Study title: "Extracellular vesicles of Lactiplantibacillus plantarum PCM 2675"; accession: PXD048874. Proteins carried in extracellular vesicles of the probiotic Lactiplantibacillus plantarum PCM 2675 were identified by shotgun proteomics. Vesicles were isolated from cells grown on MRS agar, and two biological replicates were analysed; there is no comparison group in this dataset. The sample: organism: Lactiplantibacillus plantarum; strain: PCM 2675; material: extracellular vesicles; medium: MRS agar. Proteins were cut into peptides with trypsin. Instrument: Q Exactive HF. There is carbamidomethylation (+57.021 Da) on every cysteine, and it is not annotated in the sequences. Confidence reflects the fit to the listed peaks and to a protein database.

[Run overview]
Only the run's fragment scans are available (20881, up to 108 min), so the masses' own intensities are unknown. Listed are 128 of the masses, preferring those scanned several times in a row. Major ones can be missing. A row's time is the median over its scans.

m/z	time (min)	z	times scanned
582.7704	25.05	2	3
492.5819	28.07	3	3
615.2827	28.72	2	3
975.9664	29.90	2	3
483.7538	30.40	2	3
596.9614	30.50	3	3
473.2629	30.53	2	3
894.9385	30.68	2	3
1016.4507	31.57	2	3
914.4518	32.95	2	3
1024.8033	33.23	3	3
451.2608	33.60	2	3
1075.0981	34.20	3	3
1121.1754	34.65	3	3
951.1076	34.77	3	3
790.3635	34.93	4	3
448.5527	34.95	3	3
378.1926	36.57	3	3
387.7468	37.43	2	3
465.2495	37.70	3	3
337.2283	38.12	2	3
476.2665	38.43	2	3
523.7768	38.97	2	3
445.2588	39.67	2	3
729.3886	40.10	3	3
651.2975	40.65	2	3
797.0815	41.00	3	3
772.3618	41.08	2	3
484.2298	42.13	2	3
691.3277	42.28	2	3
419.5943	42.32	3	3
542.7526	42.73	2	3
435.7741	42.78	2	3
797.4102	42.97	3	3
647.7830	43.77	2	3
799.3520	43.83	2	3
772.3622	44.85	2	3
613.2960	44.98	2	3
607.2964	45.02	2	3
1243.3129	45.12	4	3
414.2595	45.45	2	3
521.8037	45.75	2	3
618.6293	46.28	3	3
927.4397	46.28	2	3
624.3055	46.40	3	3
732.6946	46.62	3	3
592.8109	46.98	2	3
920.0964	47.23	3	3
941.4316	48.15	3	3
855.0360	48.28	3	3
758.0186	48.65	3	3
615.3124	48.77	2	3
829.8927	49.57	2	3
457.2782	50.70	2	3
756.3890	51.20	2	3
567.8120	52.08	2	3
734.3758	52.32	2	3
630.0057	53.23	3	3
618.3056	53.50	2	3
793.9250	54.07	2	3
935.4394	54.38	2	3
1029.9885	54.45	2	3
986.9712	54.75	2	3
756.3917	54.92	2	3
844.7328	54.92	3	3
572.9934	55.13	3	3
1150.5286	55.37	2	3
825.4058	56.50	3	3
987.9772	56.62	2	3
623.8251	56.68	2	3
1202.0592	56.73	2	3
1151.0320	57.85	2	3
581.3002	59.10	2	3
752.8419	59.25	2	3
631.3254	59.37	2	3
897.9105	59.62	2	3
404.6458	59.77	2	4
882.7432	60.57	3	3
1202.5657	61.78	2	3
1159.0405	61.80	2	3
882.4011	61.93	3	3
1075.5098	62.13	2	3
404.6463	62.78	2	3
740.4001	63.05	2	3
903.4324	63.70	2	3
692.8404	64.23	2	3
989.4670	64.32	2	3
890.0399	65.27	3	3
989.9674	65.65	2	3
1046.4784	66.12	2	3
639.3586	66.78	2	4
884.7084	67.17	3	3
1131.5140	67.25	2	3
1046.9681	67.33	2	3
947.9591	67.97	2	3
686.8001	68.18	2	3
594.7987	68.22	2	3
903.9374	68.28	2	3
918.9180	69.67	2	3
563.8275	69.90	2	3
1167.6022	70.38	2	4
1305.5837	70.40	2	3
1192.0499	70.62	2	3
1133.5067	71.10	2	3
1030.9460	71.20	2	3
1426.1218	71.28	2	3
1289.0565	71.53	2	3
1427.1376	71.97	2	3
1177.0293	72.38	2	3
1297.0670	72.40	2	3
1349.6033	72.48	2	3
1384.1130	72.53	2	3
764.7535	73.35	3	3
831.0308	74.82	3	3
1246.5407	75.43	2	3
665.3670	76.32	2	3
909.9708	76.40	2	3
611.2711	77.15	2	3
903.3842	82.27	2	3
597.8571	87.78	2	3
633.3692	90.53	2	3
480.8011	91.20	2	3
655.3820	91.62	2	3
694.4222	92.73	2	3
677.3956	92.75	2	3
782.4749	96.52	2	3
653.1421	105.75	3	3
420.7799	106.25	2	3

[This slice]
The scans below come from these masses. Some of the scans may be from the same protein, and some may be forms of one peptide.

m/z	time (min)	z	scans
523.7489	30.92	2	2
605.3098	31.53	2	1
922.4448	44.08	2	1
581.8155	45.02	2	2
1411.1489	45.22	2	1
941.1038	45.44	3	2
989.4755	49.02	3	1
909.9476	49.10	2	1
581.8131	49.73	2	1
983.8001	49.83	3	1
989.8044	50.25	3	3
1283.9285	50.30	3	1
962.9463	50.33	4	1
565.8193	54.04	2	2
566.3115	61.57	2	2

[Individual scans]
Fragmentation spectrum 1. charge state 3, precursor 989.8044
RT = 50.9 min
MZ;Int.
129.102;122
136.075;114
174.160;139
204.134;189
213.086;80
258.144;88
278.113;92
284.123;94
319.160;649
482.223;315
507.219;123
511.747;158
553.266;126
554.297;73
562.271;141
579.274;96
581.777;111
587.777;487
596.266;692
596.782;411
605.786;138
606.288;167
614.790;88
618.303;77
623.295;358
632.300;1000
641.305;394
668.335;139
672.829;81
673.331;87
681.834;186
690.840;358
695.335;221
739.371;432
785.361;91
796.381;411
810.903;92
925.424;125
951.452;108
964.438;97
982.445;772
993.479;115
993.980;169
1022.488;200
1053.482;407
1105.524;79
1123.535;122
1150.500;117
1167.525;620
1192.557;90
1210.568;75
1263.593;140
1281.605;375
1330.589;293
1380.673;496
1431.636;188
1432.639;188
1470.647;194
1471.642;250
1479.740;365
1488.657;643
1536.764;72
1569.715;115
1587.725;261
Best candidate: TTTIHNAPDATSAVVGTYNAGETVNYN(deam)GK
Confidence: very strong, 99%
Source protein: SH3 domain-containing protein (JH395_04225, A0AAX1KBQ8, Lactiplantibacillus plantarum)
Fragment annotation:
129.102: y1-H2O
136.075: imm(Y)
204.134: y2
213.086: int. PD
258.144: int. SAV
278.113: int. YN
284.123: int. APD
319.160: y3
482.223: y4
511.747: b10(2+)
553.266: b11-H2O(2+)
554.297: b5
562.271: b11(2+)
596.266: y5
596.782: b12-H2O(2+)
605.786: b12(2+)
606.288: b12(2+)+i
632.300: b13-H2O(2+)
641.305: b13(2+)
668.335: b6
681.834: b14-H2O(2+)
690.840: b14(2+)
695.335: y6
739.371: b7
785.361: y15-H2O(2+)
796.381: y7
925.424: y8
951.452: b9
964.438: y9-H2O
982.445: y9
993.479: b20(2+)
993.980: b20(2+)+i
1022.488: b10
1053.482: y10
1105.524: b11-H2O
1123.535: b11
1150.500: y11-NH3
1167.525: y11
1192.557: b12-H2O
1210.568: b12
1263.593: b13-H2O
1281.605: b13
1330.589: y12
1380.673: b14
1431.636: y13
1432.639: y13+i
1470.647: y14-H2O
1471.642: y14-NH3
1479.740: b15
1488.657: y14
1536.764: b16
1569.715: y15-H2O
1587.725: y15

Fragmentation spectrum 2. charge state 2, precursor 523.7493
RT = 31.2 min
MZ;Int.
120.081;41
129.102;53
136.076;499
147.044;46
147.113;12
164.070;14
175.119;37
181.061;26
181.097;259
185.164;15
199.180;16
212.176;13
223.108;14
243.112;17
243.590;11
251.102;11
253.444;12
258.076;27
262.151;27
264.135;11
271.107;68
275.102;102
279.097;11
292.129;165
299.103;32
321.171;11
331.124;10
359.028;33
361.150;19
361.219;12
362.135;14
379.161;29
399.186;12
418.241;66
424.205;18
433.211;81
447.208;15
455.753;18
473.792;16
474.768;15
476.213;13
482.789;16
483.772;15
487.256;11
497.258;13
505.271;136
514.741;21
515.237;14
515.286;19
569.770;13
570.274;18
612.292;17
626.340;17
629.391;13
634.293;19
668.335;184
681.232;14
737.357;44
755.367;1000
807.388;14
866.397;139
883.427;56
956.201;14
Best candidate: YQSYSGVSR
Confidence: very strong, 99%
Source protein: SH3 domain-containing protein (JH395_04225, A0AAX1KBQ8, Lactiplantibacillus plantarum)
Fragment annotation:
136.076: imm(Y)
175.119: y1
223.108: int. SY-CO
251.102: int. SY
262.151: y2
264.135: a2
275.102: b2-NH3
292.129: b2
361.150: b3-H2O
361.219: y3
362.135: b3-NH3
379.161: b3
418.241: y4
433.211: y8-H2O(2+)
505.271: y5
514.741: precursor-H2O(2+)
515.237: precursor-NH3(2+)
668.335: y6
737.357: y7-H2O
755.367: y7
866.397: y8-NH3
883.427: y8

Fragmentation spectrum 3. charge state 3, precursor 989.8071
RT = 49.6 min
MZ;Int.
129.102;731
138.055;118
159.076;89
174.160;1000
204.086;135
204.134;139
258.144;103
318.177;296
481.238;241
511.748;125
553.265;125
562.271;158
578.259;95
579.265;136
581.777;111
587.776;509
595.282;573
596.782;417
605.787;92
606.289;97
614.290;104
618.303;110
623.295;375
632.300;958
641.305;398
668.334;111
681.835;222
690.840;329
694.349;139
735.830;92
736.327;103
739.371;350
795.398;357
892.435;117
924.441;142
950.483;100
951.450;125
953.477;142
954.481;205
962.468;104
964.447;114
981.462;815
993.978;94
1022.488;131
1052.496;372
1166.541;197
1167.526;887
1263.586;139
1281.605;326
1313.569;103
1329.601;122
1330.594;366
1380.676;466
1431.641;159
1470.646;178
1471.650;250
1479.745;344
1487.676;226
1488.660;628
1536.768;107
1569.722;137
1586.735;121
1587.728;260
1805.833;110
The same precursor as scan 1. A modification may sit on another residue here, which would move the fragments between the two sites. The peaks in common include scan 1's b15, b16, y2, y11, y12, y13, y14 and y15.
Best candidate: TTTIHNAPDATSAVVGTYN(deam)AGETVNYNGK
Confidence: strong, 95%
Source protein: SH3 domain-containing protein (JH395_04225, A0AAX1KBQ8, Lactiplantibacillus plantarum)
Fragment annotation:
129.102: y1-H2O
159.076: int. SA
204.134: y2
258.144: int. SAV
318.177: y3
481.238: y4
511.748: b10(2+)
553.265: b11-H2O(2+)
562.271: b11(2+)
578.259: y5-NH3
595.282: y5
596.782: b12-H2O(2+)
605.787: b12(2+)
606.289: b12(2+)+i
632.300: b13-H2O(2+)
641.305: b13(2+)
668.334: b6
681.835: b14-H2O(2+)
690.840: b14(2+)
694.349: y6
735.830: y14-H2O(2+)
736.327: y14-H2O(2+)+i
739.371: b7
795.398: y7
892.435: b18-NH3(2+)
924.441: y8
951.450: b9
981.462: y9
993.978: b20(2+)
1022.488: b10
1052.496: y10
1167.526: y11
1263.586: b13-H2O
1281.605: b13
1313.569: y12-NH3
1330.594: y12
1380.676: b14
1431.641: y13
1470.646: y14-H2O
1471.650: y14-H2O+i
1479.745: b15
1488.660: y14
1536.768: b16
1569.722: y15-H2O
1587.728: y15

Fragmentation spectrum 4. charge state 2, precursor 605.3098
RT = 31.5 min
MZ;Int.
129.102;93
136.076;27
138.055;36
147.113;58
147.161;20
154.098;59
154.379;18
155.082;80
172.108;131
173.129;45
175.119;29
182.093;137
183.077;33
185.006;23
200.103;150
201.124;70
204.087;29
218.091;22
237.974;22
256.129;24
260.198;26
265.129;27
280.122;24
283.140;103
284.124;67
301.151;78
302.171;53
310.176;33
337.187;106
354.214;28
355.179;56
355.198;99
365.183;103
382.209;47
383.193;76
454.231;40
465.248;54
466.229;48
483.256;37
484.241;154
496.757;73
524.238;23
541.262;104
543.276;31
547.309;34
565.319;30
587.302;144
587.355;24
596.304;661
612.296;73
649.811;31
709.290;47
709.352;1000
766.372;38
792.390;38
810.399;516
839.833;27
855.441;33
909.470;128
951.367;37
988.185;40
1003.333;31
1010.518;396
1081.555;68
Best candidate: QATVTPASGSYK
Confidence: very strong, 99%
Source protein: SH3 domain-containing protein (JH395_04225, A0AAX1KBQ8, Lactiplantibacillus plantarum)
Fragment annotation:
129.102: y1-H2O
136.076: imm(Y)
147.113: y1
172.108: a2
173.129: int. TV-CO
182.093: b2-H2O
183.077: b2-NH3
200.103: b2
201.124: int. TV
256.129: int. PAS
283.140: b3-H2O
284.124: b3-NH3
301.151: b3
302.171: int. TVT
310.176: y2
355.179: y7(2+)
382.209: b4-H2O
383.193: b4-NH3
454.231: y4
483.256: b5-H2O
484.241: b5-NH3
496.757: y10-H2O(2+)
524.238: y5-NH3
541.262: y5
596.304: precursor-H2O(2+)
612.296: y6
709.352: y7
792.390: y8-H2O
810.399: y8
909.470: y9
1010.518: y10
1081.555: y11

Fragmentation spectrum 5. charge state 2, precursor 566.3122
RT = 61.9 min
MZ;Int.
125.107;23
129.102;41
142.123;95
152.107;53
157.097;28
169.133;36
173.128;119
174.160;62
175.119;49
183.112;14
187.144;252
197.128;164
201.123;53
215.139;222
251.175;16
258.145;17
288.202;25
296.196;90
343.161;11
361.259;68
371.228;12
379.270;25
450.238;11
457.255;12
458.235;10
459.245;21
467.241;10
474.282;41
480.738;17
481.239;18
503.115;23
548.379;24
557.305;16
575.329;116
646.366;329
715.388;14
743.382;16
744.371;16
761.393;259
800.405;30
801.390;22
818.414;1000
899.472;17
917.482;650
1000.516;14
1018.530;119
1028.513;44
Best candidate: LTVGN(deam)ATWLR
Confidence: very strong, 99%
Source protein: SH3 domain-containing protein (JH395_04225, A0AAX1KBQ8, Lactiplantibacillus plantarum)
Fragment annotation:
129.102: int. VG-CO
157.097: int. VG
173.128: int. TV-CO
175.119: y1
183.112: int. TV-H2O
187.144: a2
197.128: b2-H2O
201.123: int. TV
215.139: b2
258.145: int. TVG
288.202: y2
296.196: b3-H2O
343.161: int. VGN(deam)A
371.228: b4
450.238: y8-H2O(2+)
457.255: y3-NH3
459.245: y8(2+)
474.282: y3
557.305: precursor-H2O(2+)
575.329: y4
646.366: y5
743.382: y6-H2O
744.371: y6-NH3
761.393: y6
800.405: y7-H2O
801.390: y7-NH3
818.414: y7
899.472: y8-H2O
917.482: y8
1000.516: y9-H2O
1018.530: y9

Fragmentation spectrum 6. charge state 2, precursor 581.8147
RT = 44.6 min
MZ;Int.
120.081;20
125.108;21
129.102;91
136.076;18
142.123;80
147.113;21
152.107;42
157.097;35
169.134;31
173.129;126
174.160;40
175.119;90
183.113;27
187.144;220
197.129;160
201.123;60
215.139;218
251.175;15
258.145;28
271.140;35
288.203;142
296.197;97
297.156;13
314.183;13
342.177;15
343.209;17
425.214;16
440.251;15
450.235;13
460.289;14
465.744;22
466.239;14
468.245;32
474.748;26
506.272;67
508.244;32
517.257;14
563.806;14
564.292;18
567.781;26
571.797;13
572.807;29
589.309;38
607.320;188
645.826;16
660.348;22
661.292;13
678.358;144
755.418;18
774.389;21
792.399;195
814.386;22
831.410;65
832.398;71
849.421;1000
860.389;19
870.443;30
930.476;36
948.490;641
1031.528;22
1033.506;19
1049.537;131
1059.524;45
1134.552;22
Compared with scan 5, the neutral mass is about 31.01 Da heavier. The peaks in common include scan 5's b2, y1 and y2. Moved by the same mass, divided by the ion's charge: scan 5's y6 to 792.399, y7 to 849.421, y8 to 948.490, y8(2+) to 474.748, y9 to 1049.537.
Best candidate: LTVGNATW(diox)LR
Confidence: strong, 90%
Source protein: SH3 domain-containing protein (JH395_04225, A0AAX1KBQ8, Lactiplantibacillus plantarum)
Fragment annotation:
129.102: int. VG-CO
157.097: int. VG
173.129: int. TV-CO
175.119: y1
183.113: int. TV-H2O
187.144: a2
197.129: b2-H2O
201.123: int. TV
215.139: b2
258.145: int. TVG
271.140: int. VGN
288.203: y2
296.197: b3-H2O
342.177: int. VGNA
425.214: y7(2+)
465.744: y8-H2O(2+)
466.239: y8-NH3(2+)
468.245: b5-NH3
474.748: y8(2+)
506.272: y3
572.807: precursor-H2O(2+)
589.309: y4-H2O
607.320: y4
660.348: y5-H2O
678.358: y5
774.389: y6-H2O
792.399: y6
831.410: y7-H2O
832.398: y7-NH3
849.421: y7
930.476: y8-H2O
948.490: y8
1031.528: y9-H2O
1049.537: y9

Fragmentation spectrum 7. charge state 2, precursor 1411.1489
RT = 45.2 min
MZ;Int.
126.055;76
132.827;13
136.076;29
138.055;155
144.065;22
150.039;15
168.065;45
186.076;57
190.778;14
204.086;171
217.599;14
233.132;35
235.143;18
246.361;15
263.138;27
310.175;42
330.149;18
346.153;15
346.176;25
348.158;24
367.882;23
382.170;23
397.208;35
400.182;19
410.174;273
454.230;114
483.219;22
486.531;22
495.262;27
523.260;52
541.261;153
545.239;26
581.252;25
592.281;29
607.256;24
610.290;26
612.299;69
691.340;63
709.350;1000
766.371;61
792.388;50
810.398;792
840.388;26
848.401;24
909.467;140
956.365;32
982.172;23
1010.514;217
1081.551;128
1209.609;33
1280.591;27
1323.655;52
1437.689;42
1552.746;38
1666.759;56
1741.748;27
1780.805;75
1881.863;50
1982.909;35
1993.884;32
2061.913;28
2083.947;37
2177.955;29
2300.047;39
Compared with scan 4, this peptide measures about 1611.68 Da heavier. Shared peaks include that scan's y4, y5, y6, y7, y8, y9, y10 and y11.
Best candidate: YVM(ox)ISQTTTNDNNNQATVTPASGSYK
Confidence: very strong, 99%
Source protein: SH3 domain-containing protein (JH395_04225, A0AAX1KBQ8, Lactiplantibacillus plantarum)
Fragment annotation:
136.076: imm(Y)
235.143: a2
263.138: b2
310.175: y2
330.149: int. M(ox)IS-H2O
346.176: b3-CH4SO
348.158: int. M(ox)IS
397.208: y3
400.182: int. PASGS
410.174: b3
454.230: y4
495.262: a4
523.260: b4
541.261: y5
592.281: b5-H2O
610.290: b5
612.299: y6
691.340: y7-H2O
709.350: y7
792.388: y8-H2O
810.398: y8
909.467: y9
1010.514: y10
1081.551: y11
1209.609: y12
1323.655: y13
1437.689: y14
1666.759: y16
1780.805: y17
1881.863: y18
1982.909: y19
1993.884: b18-H2O
2083.947: y20

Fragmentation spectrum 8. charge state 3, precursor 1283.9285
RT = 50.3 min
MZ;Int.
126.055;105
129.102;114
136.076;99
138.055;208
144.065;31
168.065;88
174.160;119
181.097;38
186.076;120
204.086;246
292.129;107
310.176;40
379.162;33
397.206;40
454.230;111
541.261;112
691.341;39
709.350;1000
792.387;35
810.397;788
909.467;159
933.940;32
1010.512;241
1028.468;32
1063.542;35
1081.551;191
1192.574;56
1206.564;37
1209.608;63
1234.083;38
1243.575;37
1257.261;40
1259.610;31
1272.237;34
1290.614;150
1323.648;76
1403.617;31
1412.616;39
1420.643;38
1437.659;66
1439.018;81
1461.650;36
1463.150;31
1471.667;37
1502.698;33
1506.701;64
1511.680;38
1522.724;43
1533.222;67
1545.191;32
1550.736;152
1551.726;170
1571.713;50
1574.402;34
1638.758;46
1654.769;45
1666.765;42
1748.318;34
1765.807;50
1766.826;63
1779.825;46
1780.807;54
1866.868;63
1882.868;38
Best candidate: YQSYSGVSRYVM(ox)ISQTTTNDNNNQATVTPASGSYK as its M+1 isotope
Confidence: moderate, 65%
Alternative assignments: YQSYSGVSRYVM(ox)ISQTTTN(deam)DNNNQATVTPASGSYK [very weak, 30%]
Source protein: SH3 domain-containing protein (JH395_04225, A0AAX1KBQ8, Lactiplantibacillus plantarum)
Fragment annotation, taking the likeliest candidate:
129.102: y1-H2O
136.076: imm(Y)
292.129: b2
310.176: y2
379.162: b3
397.206: y3
454.230: y4
541.261: y5
691.341: y7-H2O
709.350: y7
792.387: y8-H2O
810.397: y8
909.467: y9
933.940: b16(2+)
1010.512: y10
1028.468: b9
1063.542: y11-H2O
1081.551: y11
1192.574: y12-NH3
1209.608: y12
1290.614: b11
1323.648: y13
1437.659: b12
1461.650: b26-H2O(2+)
1511.680: b27-NH3(2+)
1522.724: a13
1550.736: b13
1551.726: y15
1654.769: b30(2+)
1666.765: y16
1765.807: b15
1780.807: y17
1866.868: b16

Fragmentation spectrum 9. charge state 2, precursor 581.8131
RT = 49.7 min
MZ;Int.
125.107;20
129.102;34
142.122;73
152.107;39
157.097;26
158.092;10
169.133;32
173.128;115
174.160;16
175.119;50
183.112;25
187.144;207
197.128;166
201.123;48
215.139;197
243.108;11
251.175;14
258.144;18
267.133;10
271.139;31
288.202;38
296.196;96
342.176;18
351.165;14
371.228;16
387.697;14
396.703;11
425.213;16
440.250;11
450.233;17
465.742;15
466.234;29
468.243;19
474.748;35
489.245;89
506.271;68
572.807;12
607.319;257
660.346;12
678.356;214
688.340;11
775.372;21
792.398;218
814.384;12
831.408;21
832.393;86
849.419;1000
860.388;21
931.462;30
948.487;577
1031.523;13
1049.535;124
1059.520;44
Same precursor as scan 6, but 5 min later. The peaks in common include scan 6's y4, y5, y6, y7, y7(2+), y8, y8(2+) and y9.
Best candidate: LTVGNATW(diox)LR
Confidence: strong, 90%
Source protein: SH3 domain-containing protein (JH395_04225, A0AAX1KBQ8, Lactiplantibacillus plantarum)
Fragment annotation:
129.102: int. VG-CO
157.097: int. VG
158.092: y1-NH3
173.128: int. TV-CO
175.119: y1
183.112: int. TV-H2O
187.144: a2
197.128: b2-H2O
201.123: int. TV
215.139: b2
243.108: int. GNA
258.144: int. TVG
271.139: int. VGN
288.202: y2
296.196: b3-H2O
342.176: int. VGNA
371.228: b4
387.697: y6-H2O(2+)
396.703: y6(2+)
425.213: y7(2+)
465.742: y8-H2O(2+)
466.234: y8-NH3(2+)
468.243: b5-NH3
474.748: y8(2+)
489.245: y3-NH3
506.271: y3
572.807: precursor-H2O(2+)
607.319: y4
660.346: y5-H2O
678.356: y5
775.372: y6-NH3
792.398: y6
831.408: y7-H2O
832.393: y7-NH3
849.419: y7
931.462: y8-NH3
948.487: y8
1031.523: y9-H2O
1049.535: y9

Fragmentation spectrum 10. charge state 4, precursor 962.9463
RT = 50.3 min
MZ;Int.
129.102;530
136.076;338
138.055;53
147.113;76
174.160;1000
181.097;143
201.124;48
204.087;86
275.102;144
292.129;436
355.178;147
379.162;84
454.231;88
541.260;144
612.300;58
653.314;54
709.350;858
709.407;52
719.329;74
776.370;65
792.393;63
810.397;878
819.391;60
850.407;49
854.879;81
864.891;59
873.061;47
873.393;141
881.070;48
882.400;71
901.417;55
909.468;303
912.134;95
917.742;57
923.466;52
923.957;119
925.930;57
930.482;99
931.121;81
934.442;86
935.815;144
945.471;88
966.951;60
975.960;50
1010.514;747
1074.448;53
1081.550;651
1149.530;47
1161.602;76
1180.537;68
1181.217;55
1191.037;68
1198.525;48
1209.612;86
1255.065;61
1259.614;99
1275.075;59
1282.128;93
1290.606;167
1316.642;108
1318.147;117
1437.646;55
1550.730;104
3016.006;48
Compared with scan 7, this peptide measures about 1027.47 Da heavier. Recurring here: scan 7's y5, y6, y7, y8, y9, y10, y11 and y12. Moved by the same mass: that scan's b2 to 1290.606 (b11 here), b3 to 1437.646 (b12 here), b4 to 1550.730 (b13 here).
Best candidate: YQSYSGVSRYVM(ox)ISQTTTNDNNNQATVTPASGSYK
Confidence: very strong, 99%
Source protein: SH3 domain-containing protein (JH395_04225, A0AAX1KBQ8, Lactiplantibacillus plantarum)
Fragment annotation:
129.102: y1-H2O
136.076: imm(Y)
147.113: y1
201.124: int. IS
275.102: b2-NH3
292.129: b2
355.178: y7(2+)
379.162: b3
454.231: y4
541.260: y5
612.300: y6
709.350: y7
719.329: b12(2+)
776.370: y15(2+)
792.393: y8-H2O
810.397: y8
819.391: b14(2+)
882.400: y17-NH3(2+)
909.468: y9
975.960: b17-NH3(2+)
1010.514: y10
1081.550: y11
1149.530: b20(2+)
1209.612: y12
1255.065: b22-NH3(2+)
1290.606: b11
1437.646: b12
1550.730: b13

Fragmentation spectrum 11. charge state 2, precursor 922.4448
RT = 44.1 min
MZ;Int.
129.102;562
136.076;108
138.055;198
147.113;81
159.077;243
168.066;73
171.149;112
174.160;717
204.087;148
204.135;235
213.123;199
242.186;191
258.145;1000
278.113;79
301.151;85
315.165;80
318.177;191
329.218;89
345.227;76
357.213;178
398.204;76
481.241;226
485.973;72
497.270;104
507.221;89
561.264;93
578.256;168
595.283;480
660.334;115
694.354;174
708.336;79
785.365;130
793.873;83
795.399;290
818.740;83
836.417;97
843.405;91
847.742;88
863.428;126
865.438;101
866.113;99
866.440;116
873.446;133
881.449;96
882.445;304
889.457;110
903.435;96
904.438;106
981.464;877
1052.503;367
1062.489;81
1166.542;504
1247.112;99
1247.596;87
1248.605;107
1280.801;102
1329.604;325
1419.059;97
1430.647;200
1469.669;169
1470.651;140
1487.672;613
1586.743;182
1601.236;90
Compared with scan 3, this peptide measures about 1123.52 Da lighter. The peaks in common include that scan's y2, y3, y4, y5, y6, y7, y9 and y10.
Best candidate: SAVVGTYNAGETVNYNGK
Confidence: very strong, 99%
Source protein: SH3 domain-containing protein (JH395_04225, A0AAX1KBQ8, Lactiplantibacillus plantarum)
Fragment annotation:
129.102: y1-H2O
136.076: imm(Y)
147.113: y1
159.077: b2
204.135: y2
258.145: b3
278.113: int. YN
301.151: y3-NH3
315.165: int. TVN
318.177: y3
329.218: a4
357.213: b4
481.241: y4
497.270: b6-H2O
578.256: y5-NH3
595.283: y5
660.334: b7-H2O
694.354: y6
785.365: y15-NH3(2+)
793.873: y15(2+)
795.399: y7
843.405: y16(2+)
863.428: b9
981.464: y9
1052.503: y10
1166.542: y11
1329.604: y12
1430.647: y13
1469.669: y14-H2O
1470.651: y14-NH3
1487.672: y14
1586.743: y15

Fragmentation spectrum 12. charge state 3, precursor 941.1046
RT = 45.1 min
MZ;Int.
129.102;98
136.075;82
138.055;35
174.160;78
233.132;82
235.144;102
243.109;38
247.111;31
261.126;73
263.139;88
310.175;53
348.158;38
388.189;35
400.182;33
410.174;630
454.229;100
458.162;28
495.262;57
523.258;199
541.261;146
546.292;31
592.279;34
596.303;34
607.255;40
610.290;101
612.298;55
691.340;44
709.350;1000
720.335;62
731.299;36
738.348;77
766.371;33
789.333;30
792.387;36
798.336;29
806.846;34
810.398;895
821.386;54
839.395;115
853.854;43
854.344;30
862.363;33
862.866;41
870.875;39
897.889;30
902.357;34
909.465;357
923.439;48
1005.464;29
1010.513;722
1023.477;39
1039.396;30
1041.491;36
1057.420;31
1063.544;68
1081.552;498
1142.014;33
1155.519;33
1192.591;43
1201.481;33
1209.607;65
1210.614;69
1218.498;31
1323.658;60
Same neutral mass as scan 7, at another charge and at about the same time. Shared peaks include that scan's y6, y7, y8, y9, y10, y11, y12 and y13.
Best candidate: YVM(ox)ISQTTTNDNNNQATVTPASGSYK
Confidence: very strong, 99%
Source protein: SH3 domain-containing protein (JH395_04225, A0AAX1KBQ8, Lactiplantibacillus plantarum)
Fragment annotation:
129.102: y1-H2O
136.075: imm(Y)
233.132: int. M(ox)I-CO
235.144: a2
243.109: int. NQ
247.111: int. VM(ox)
261.126: int. M(ox)I
263.139: b2
310.175: y2
348.158: int. M(ox)IS
400.182: int. PASGS
410.174: b3
454.229: y4
458.162: int. NDNN
495.262: a4
523.258: b4
541.261: y5
546.292: b5-CH4SO
592.279: b5-H2O
596.303: y12-H2O(2+)
610.290: b5
612.298: y6
691.340: y7-H2O
709.350: y7
720.335: b6-H2O
738.348: b6
792.387: y8-H2O
810.398: y8
821.386: b7-H2O
839.395: b7
909.465: y9
1010.513: y10
1023.477: b9-H2O
1041.491: b9
1063.544: y11-H2O
1081.552: y11
1192.591: y12-NH3
1209.607: y12
1210.614: y12+i
1323.658: y13

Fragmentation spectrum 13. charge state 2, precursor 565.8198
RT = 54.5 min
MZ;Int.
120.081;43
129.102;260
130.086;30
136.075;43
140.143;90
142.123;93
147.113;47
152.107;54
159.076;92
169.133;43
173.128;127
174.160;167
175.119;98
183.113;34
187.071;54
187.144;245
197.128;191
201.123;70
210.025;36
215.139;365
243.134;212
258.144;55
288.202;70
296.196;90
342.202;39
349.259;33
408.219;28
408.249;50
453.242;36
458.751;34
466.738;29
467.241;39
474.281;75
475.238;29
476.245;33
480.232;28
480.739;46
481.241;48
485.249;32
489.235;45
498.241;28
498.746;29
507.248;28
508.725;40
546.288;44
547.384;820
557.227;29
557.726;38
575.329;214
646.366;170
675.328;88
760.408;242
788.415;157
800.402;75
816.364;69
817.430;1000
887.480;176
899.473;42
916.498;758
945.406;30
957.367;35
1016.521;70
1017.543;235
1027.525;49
Compared with scan 5, the neutral mass is about 0.98 Da lighter. The peaks in common include scan 5's b2, y1, y2, y3, y4 and y5. Shifted by that mass, divided by the ion's charge: scan 5's y6 to 760.408, y7 to 817.430, y8 to 916.498, y8(2+) to 458.751, y9 to 1017.543.
Best candidate: LTVGNATWLR
Confidence: very strong, 99%
Source protein: SH3 domain-containing protein (JH395_04225, A0AAX1KBQ8, Lactiplantibacillus plantarum)
Fragment annotation:
173.128: int. TV-CO
175.119: y1
183.113: int. TV-H2O
187.144: a2
197.128: b2-H2O
201.123: int. TV
215.139: b2
258.144: int. TVG
288.202: y2
296.196: b3-H2O
458.751: y8(2+)
474.281: y3
575.329: y4
646.366: y5
760.408: y6
800.402: y7-NH3
817.430: y7
899.473: y8-NH3
916.498: y8
1017.543: y9

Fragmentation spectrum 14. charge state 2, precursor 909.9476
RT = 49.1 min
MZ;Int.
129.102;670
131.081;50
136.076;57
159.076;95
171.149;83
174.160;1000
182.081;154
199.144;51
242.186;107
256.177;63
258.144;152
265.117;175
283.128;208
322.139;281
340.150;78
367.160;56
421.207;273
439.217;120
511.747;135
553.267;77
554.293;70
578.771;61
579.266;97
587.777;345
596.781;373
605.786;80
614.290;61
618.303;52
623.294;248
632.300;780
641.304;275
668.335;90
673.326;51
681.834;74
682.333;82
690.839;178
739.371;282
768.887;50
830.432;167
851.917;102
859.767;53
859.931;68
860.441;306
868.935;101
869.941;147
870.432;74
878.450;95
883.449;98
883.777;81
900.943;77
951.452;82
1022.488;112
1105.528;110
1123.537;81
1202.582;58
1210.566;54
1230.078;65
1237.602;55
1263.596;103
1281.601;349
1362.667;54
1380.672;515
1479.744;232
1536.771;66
Against scan 1, the neutral mass is about 1148.51 Da lighter. Recurring here: scan 1's b12, b12(2+), b13, b13(2+), b14, b14(2+), b15 and b16. Moved by the same mass: that scan's y12 to 182.081 (y1 here), y13 to 283.128 (y2 here), y14 to 340.150 (y3 here), y15 to 439.217 (y4 here).
Best candidate: TTTIHNAPDATSAVVGTY
Confidence: very strong, 99%
Source protein: SH3 domain-containing protein (JH395_04225, A0AAX1KBQ8, Lactiplantibacillus plantarum)
Fragment annotation:
131.081: int. SA-CO
136.076: imm(Y)
159.076: int. SA
171.149: int. VV-CO
182.081: y1
199.144: int. VV
258.144: int. SAV
265.117: y2-H2O
283.128: y2
322.139: y3-H2O
340.150: y3
421.207: y4-H2O
439.217: y4
511.747: b10(2+)
553.267: b11-H2O(2+)
554.293: b5
596.781: b12-H2O(2+)
605.786: b12(2+)
632.300: b13-H2O(2+)
641.304: b13(2+)
668.335: b6
681.834: b14-H2O(2+)
682.333: b14-NH3(2+)
690.839: b14(2+)
739.371: b7
768.887: b16(2+)
900.943: precursor-H2O(2+)
951.452: b9
1022.488: b10
1105.528: b11-H2O
1123.537: b11
1210.566: b12
1263.596: b13-H2O
1281.601: b13
1362.667: b14-H2O
1380.672: b14
1479.744: b15
1536.771: b16

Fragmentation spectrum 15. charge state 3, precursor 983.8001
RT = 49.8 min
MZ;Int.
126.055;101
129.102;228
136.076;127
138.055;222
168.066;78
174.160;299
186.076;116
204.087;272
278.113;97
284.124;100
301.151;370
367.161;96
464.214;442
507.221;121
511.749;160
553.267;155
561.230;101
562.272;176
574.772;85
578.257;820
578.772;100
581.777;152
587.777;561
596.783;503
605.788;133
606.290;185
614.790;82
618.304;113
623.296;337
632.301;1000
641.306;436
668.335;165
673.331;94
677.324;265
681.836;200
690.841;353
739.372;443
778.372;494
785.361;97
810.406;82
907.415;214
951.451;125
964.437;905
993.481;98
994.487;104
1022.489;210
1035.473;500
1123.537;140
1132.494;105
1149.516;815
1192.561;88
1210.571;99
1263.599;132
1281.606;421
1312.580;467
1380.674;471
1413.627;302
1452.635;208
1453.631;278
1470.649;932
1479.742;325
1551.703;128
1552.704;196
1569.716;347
Relative to scan 1, the neutral mass is about 18.01 Da lighter. Shared peaks include that scan's b12, b12(2+), b13, b13(2+), b14, b14(2+), b15 and b20(2+). Shifted by that mass: scan 1's y3 to 301.151, y4 to 464.214, y5 to 578.257, y6 to 677.324, y7 to 778.372.
Best candidate: TTTIHNAPDATSAVVGTYNAGETVNYN(-nh3)GK
Confidence: moderate, 75%
Source protein: SH3 domain-containing protein (JH395_04225, A0AAX1KBQ8, Lactiplantibacillus plantarum), if the peptide is right
Fragment annotation:
129.102: y1-H2O
136.076: imm(Y)
278.113: int. YN
284.124: y3-NH3
301.151: y3
464.214: y4
511.749: b10(2+)
553.267: b11-H2O(2+)
561.230: y5-NH3
562.272: b11(2+)
578.257: y5
596.783: b12-H2O(2+)
605.788: b12(2+)
606.290: b12(2+)+i
632.301: b13-H2O(2+)
641.306: b13(2+)
668.335: b6
677.324: y6
681.836: b14-H2O(2+)
690.841: b14(2+)
739.372: b7
778.372: y7
785.361: y15(2+)
810.406: b17-H2O(2+)
907.415: y8
951.451: b9
964.437: y9
993.481: b20(2+)
1022.489: b10
1035.473: y10
1123.537: b11
1132.494: y11-NH3
1149.516: y11
1192.561: b12-H2O
1210.571: b12
1263.599: b13-H2O
1281.606: b13
1312.580: y12
1380.674: b14
1413.627: y13
1452.635: y14-H2O
1453.631: y14-NH3
1470.649: y14
1479.742: b15
1551.703: y15-H2O
1552.704: y15-NH3
1569.716: y15

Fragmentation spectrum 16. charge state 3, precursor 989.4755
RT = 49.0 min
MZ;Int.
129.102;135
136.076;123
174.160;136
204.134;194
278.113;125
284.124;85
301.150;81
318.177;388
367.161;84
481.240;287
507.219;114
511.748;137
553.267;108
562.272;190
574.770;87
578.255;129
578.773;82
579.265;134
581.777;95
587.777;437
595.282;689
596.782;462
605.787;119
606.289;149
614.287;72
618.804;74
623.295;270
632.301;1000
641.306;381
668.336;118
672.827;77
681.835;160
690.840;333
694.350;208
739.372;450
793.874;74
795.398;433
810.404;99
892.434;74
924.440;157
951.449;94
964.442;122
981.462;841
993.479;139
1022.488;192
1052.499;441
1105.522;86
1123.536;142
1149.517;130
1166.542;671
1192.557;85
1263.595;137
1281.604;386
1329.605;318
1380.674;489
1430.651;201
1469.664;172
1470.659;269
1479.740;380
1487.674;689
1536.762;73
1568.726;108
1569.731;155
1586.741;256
Relative to scan 1, this peptide measures about 0.99 Da lighter. The peaks in common include scan 1's b13, b13(2+), b14, b14(2+), b15, b16, b20(2+) and y2. Moved by the same mass: that scan's y3 to 318.177, y4 to 481.240, y5 to 595.282, y6 to 694.350, y7 to 795.398.
Best candidate: TTTIHNAPDATSAVVGTYNAGETVNYNGK
Confidence: very strong, 99%
Source protein: SH3 domain-containing protein (JH395_04225, A0AAX1KBQ8, Lactiplantibacillus plantarum)
Fragment annotation:
129.102: y1-H2O
136.076: imm(Y)
204.134: y2
278.113: int. YN
284.124: int. APD
301.150: y3-NH3
318.177: y3
481.240: y4
511.748: b10(2+)
553.267: b11-H2O(2+)
562.272: b11(2+)
574.770: y11-H2O(2+)
578.255: y5-NH3
595.282: y5
596.782: b12-H2O(2+)
605.787: b12(2+)
606.289: b12(2+)+i
632.301: b13-H2O(2+)
641.306: b13(2+)
668.336: b6
681.835: b14-H2O(2+)
690.840: b14(2+)
694.350: y6
739.372: b7
793.874: y15(2+)
795.398: y7
810.404: b17-H2O(2+)
892.434: b18-NH3(2+)
924.440: y8
951.449: b9
964.442: y9-NH3
981.462: y9
993.479: b20(2+)
1022.488: b10
1052.499: y10
1105.522: b11-H2O
1123.536: b11
1149.517: y11-NH3
1166.542: y11
1192.557: b12-H2O
1263.595: b13-H2O
1281.604: b13
1329.605: y12
1380.674: b14
1430.651: y13
1469.664: y14-H2O
1470.659: y14-NH3
1479.740: b15
1487.674: y14
1536.762: b16
1568.726: y15-H2O
1569.731: y15-H2O+i
1586.741: y15

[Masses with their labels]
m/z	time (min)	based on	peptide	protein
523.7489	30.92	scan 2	YQSYSGVSR	SH3 domain-containing protein (A0AAX1KBQ8)
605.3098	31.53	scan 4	QATVTPASGSYK	SH3 domain-containing protein (A0AAX1KBQ8)
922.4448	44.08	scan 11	SAVVGTYNAGETVNYNGK	SH3 domain-containing protein (A0AAX1KBQ8)
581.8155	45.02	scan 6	LTVGNATW(diox)LR	SH3 domain-containing protein (A0AAX1KBQ8)
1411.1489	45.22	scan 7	YVM(ox)ISQTTTNDNNNQATVTPASGSYK	SH3 domain-containing protein (A0AAX1KBQ8)
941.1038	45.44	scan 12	YVM(ox)ISQTTTNDNNNQATVTPASGSYK	SH3 domain-containing protein (A0AAX1KBQ8)
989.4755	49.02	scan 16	TTTIHNAPDATSAVVGTYNAGETVNYNGK	SH3 domain-containing protein (A0AAX1KBQ8)
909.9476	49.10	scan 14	TTTIHNAPDATSAVVGTY	SH3 domain-containing protein (A0AAX1KBQ8)
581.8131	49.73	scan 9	LTVGNATW(diox)LR	SH3 domain-containing protein (A0AAX1KBQ8)
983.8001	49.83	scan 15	TTTIHNAPDATSAVVGTYNAGETVNYN(-nh3)GK (uncertain)	SH3 domain-containing protein (A0AAX1KBQ8), if the peptide is right
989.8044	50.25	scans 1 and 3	TTTIHNAPDATSAVVGTYNAGETVNYN(deam)GK	SH3 domain-containing protein (A0AAX1KBQ8)
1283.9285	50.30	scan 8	YQSYSGVSRYVM(ox)ISQTTTNDNNNQATVTPASGSYK as its M+1 isotope (uncertain)	SH3 domain-containing protein (A0AAX1KBQ8)
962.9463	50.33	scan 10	YQSYSGVSRYVM(ox)ISQTTTNDNNNQATVTPASGSYK	SH3 domain-containing protein (A0AAX1KBQ8)
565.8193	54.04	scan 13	LTVGNATWLR	SH3 domain-containing protein (A0AAX1KBQ8)
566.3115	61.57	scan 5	LTVGN(deam)ATWLR	SH3 domain-containing protein (A0AAX1KBQ8)

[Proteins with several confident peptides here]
- Scans 1, 2, 3, 4, 5, 6, 7, 8, 9, 10, 11, 12, 13, 14 and 16: 8 peptides of SH3 domain-containing protein (JH395_04225, A0AAX1KBQ8, Lactiplantibacillus plantarum). These scans cover residues 424-497 of its 785 residues. Scan 15 may belong here too.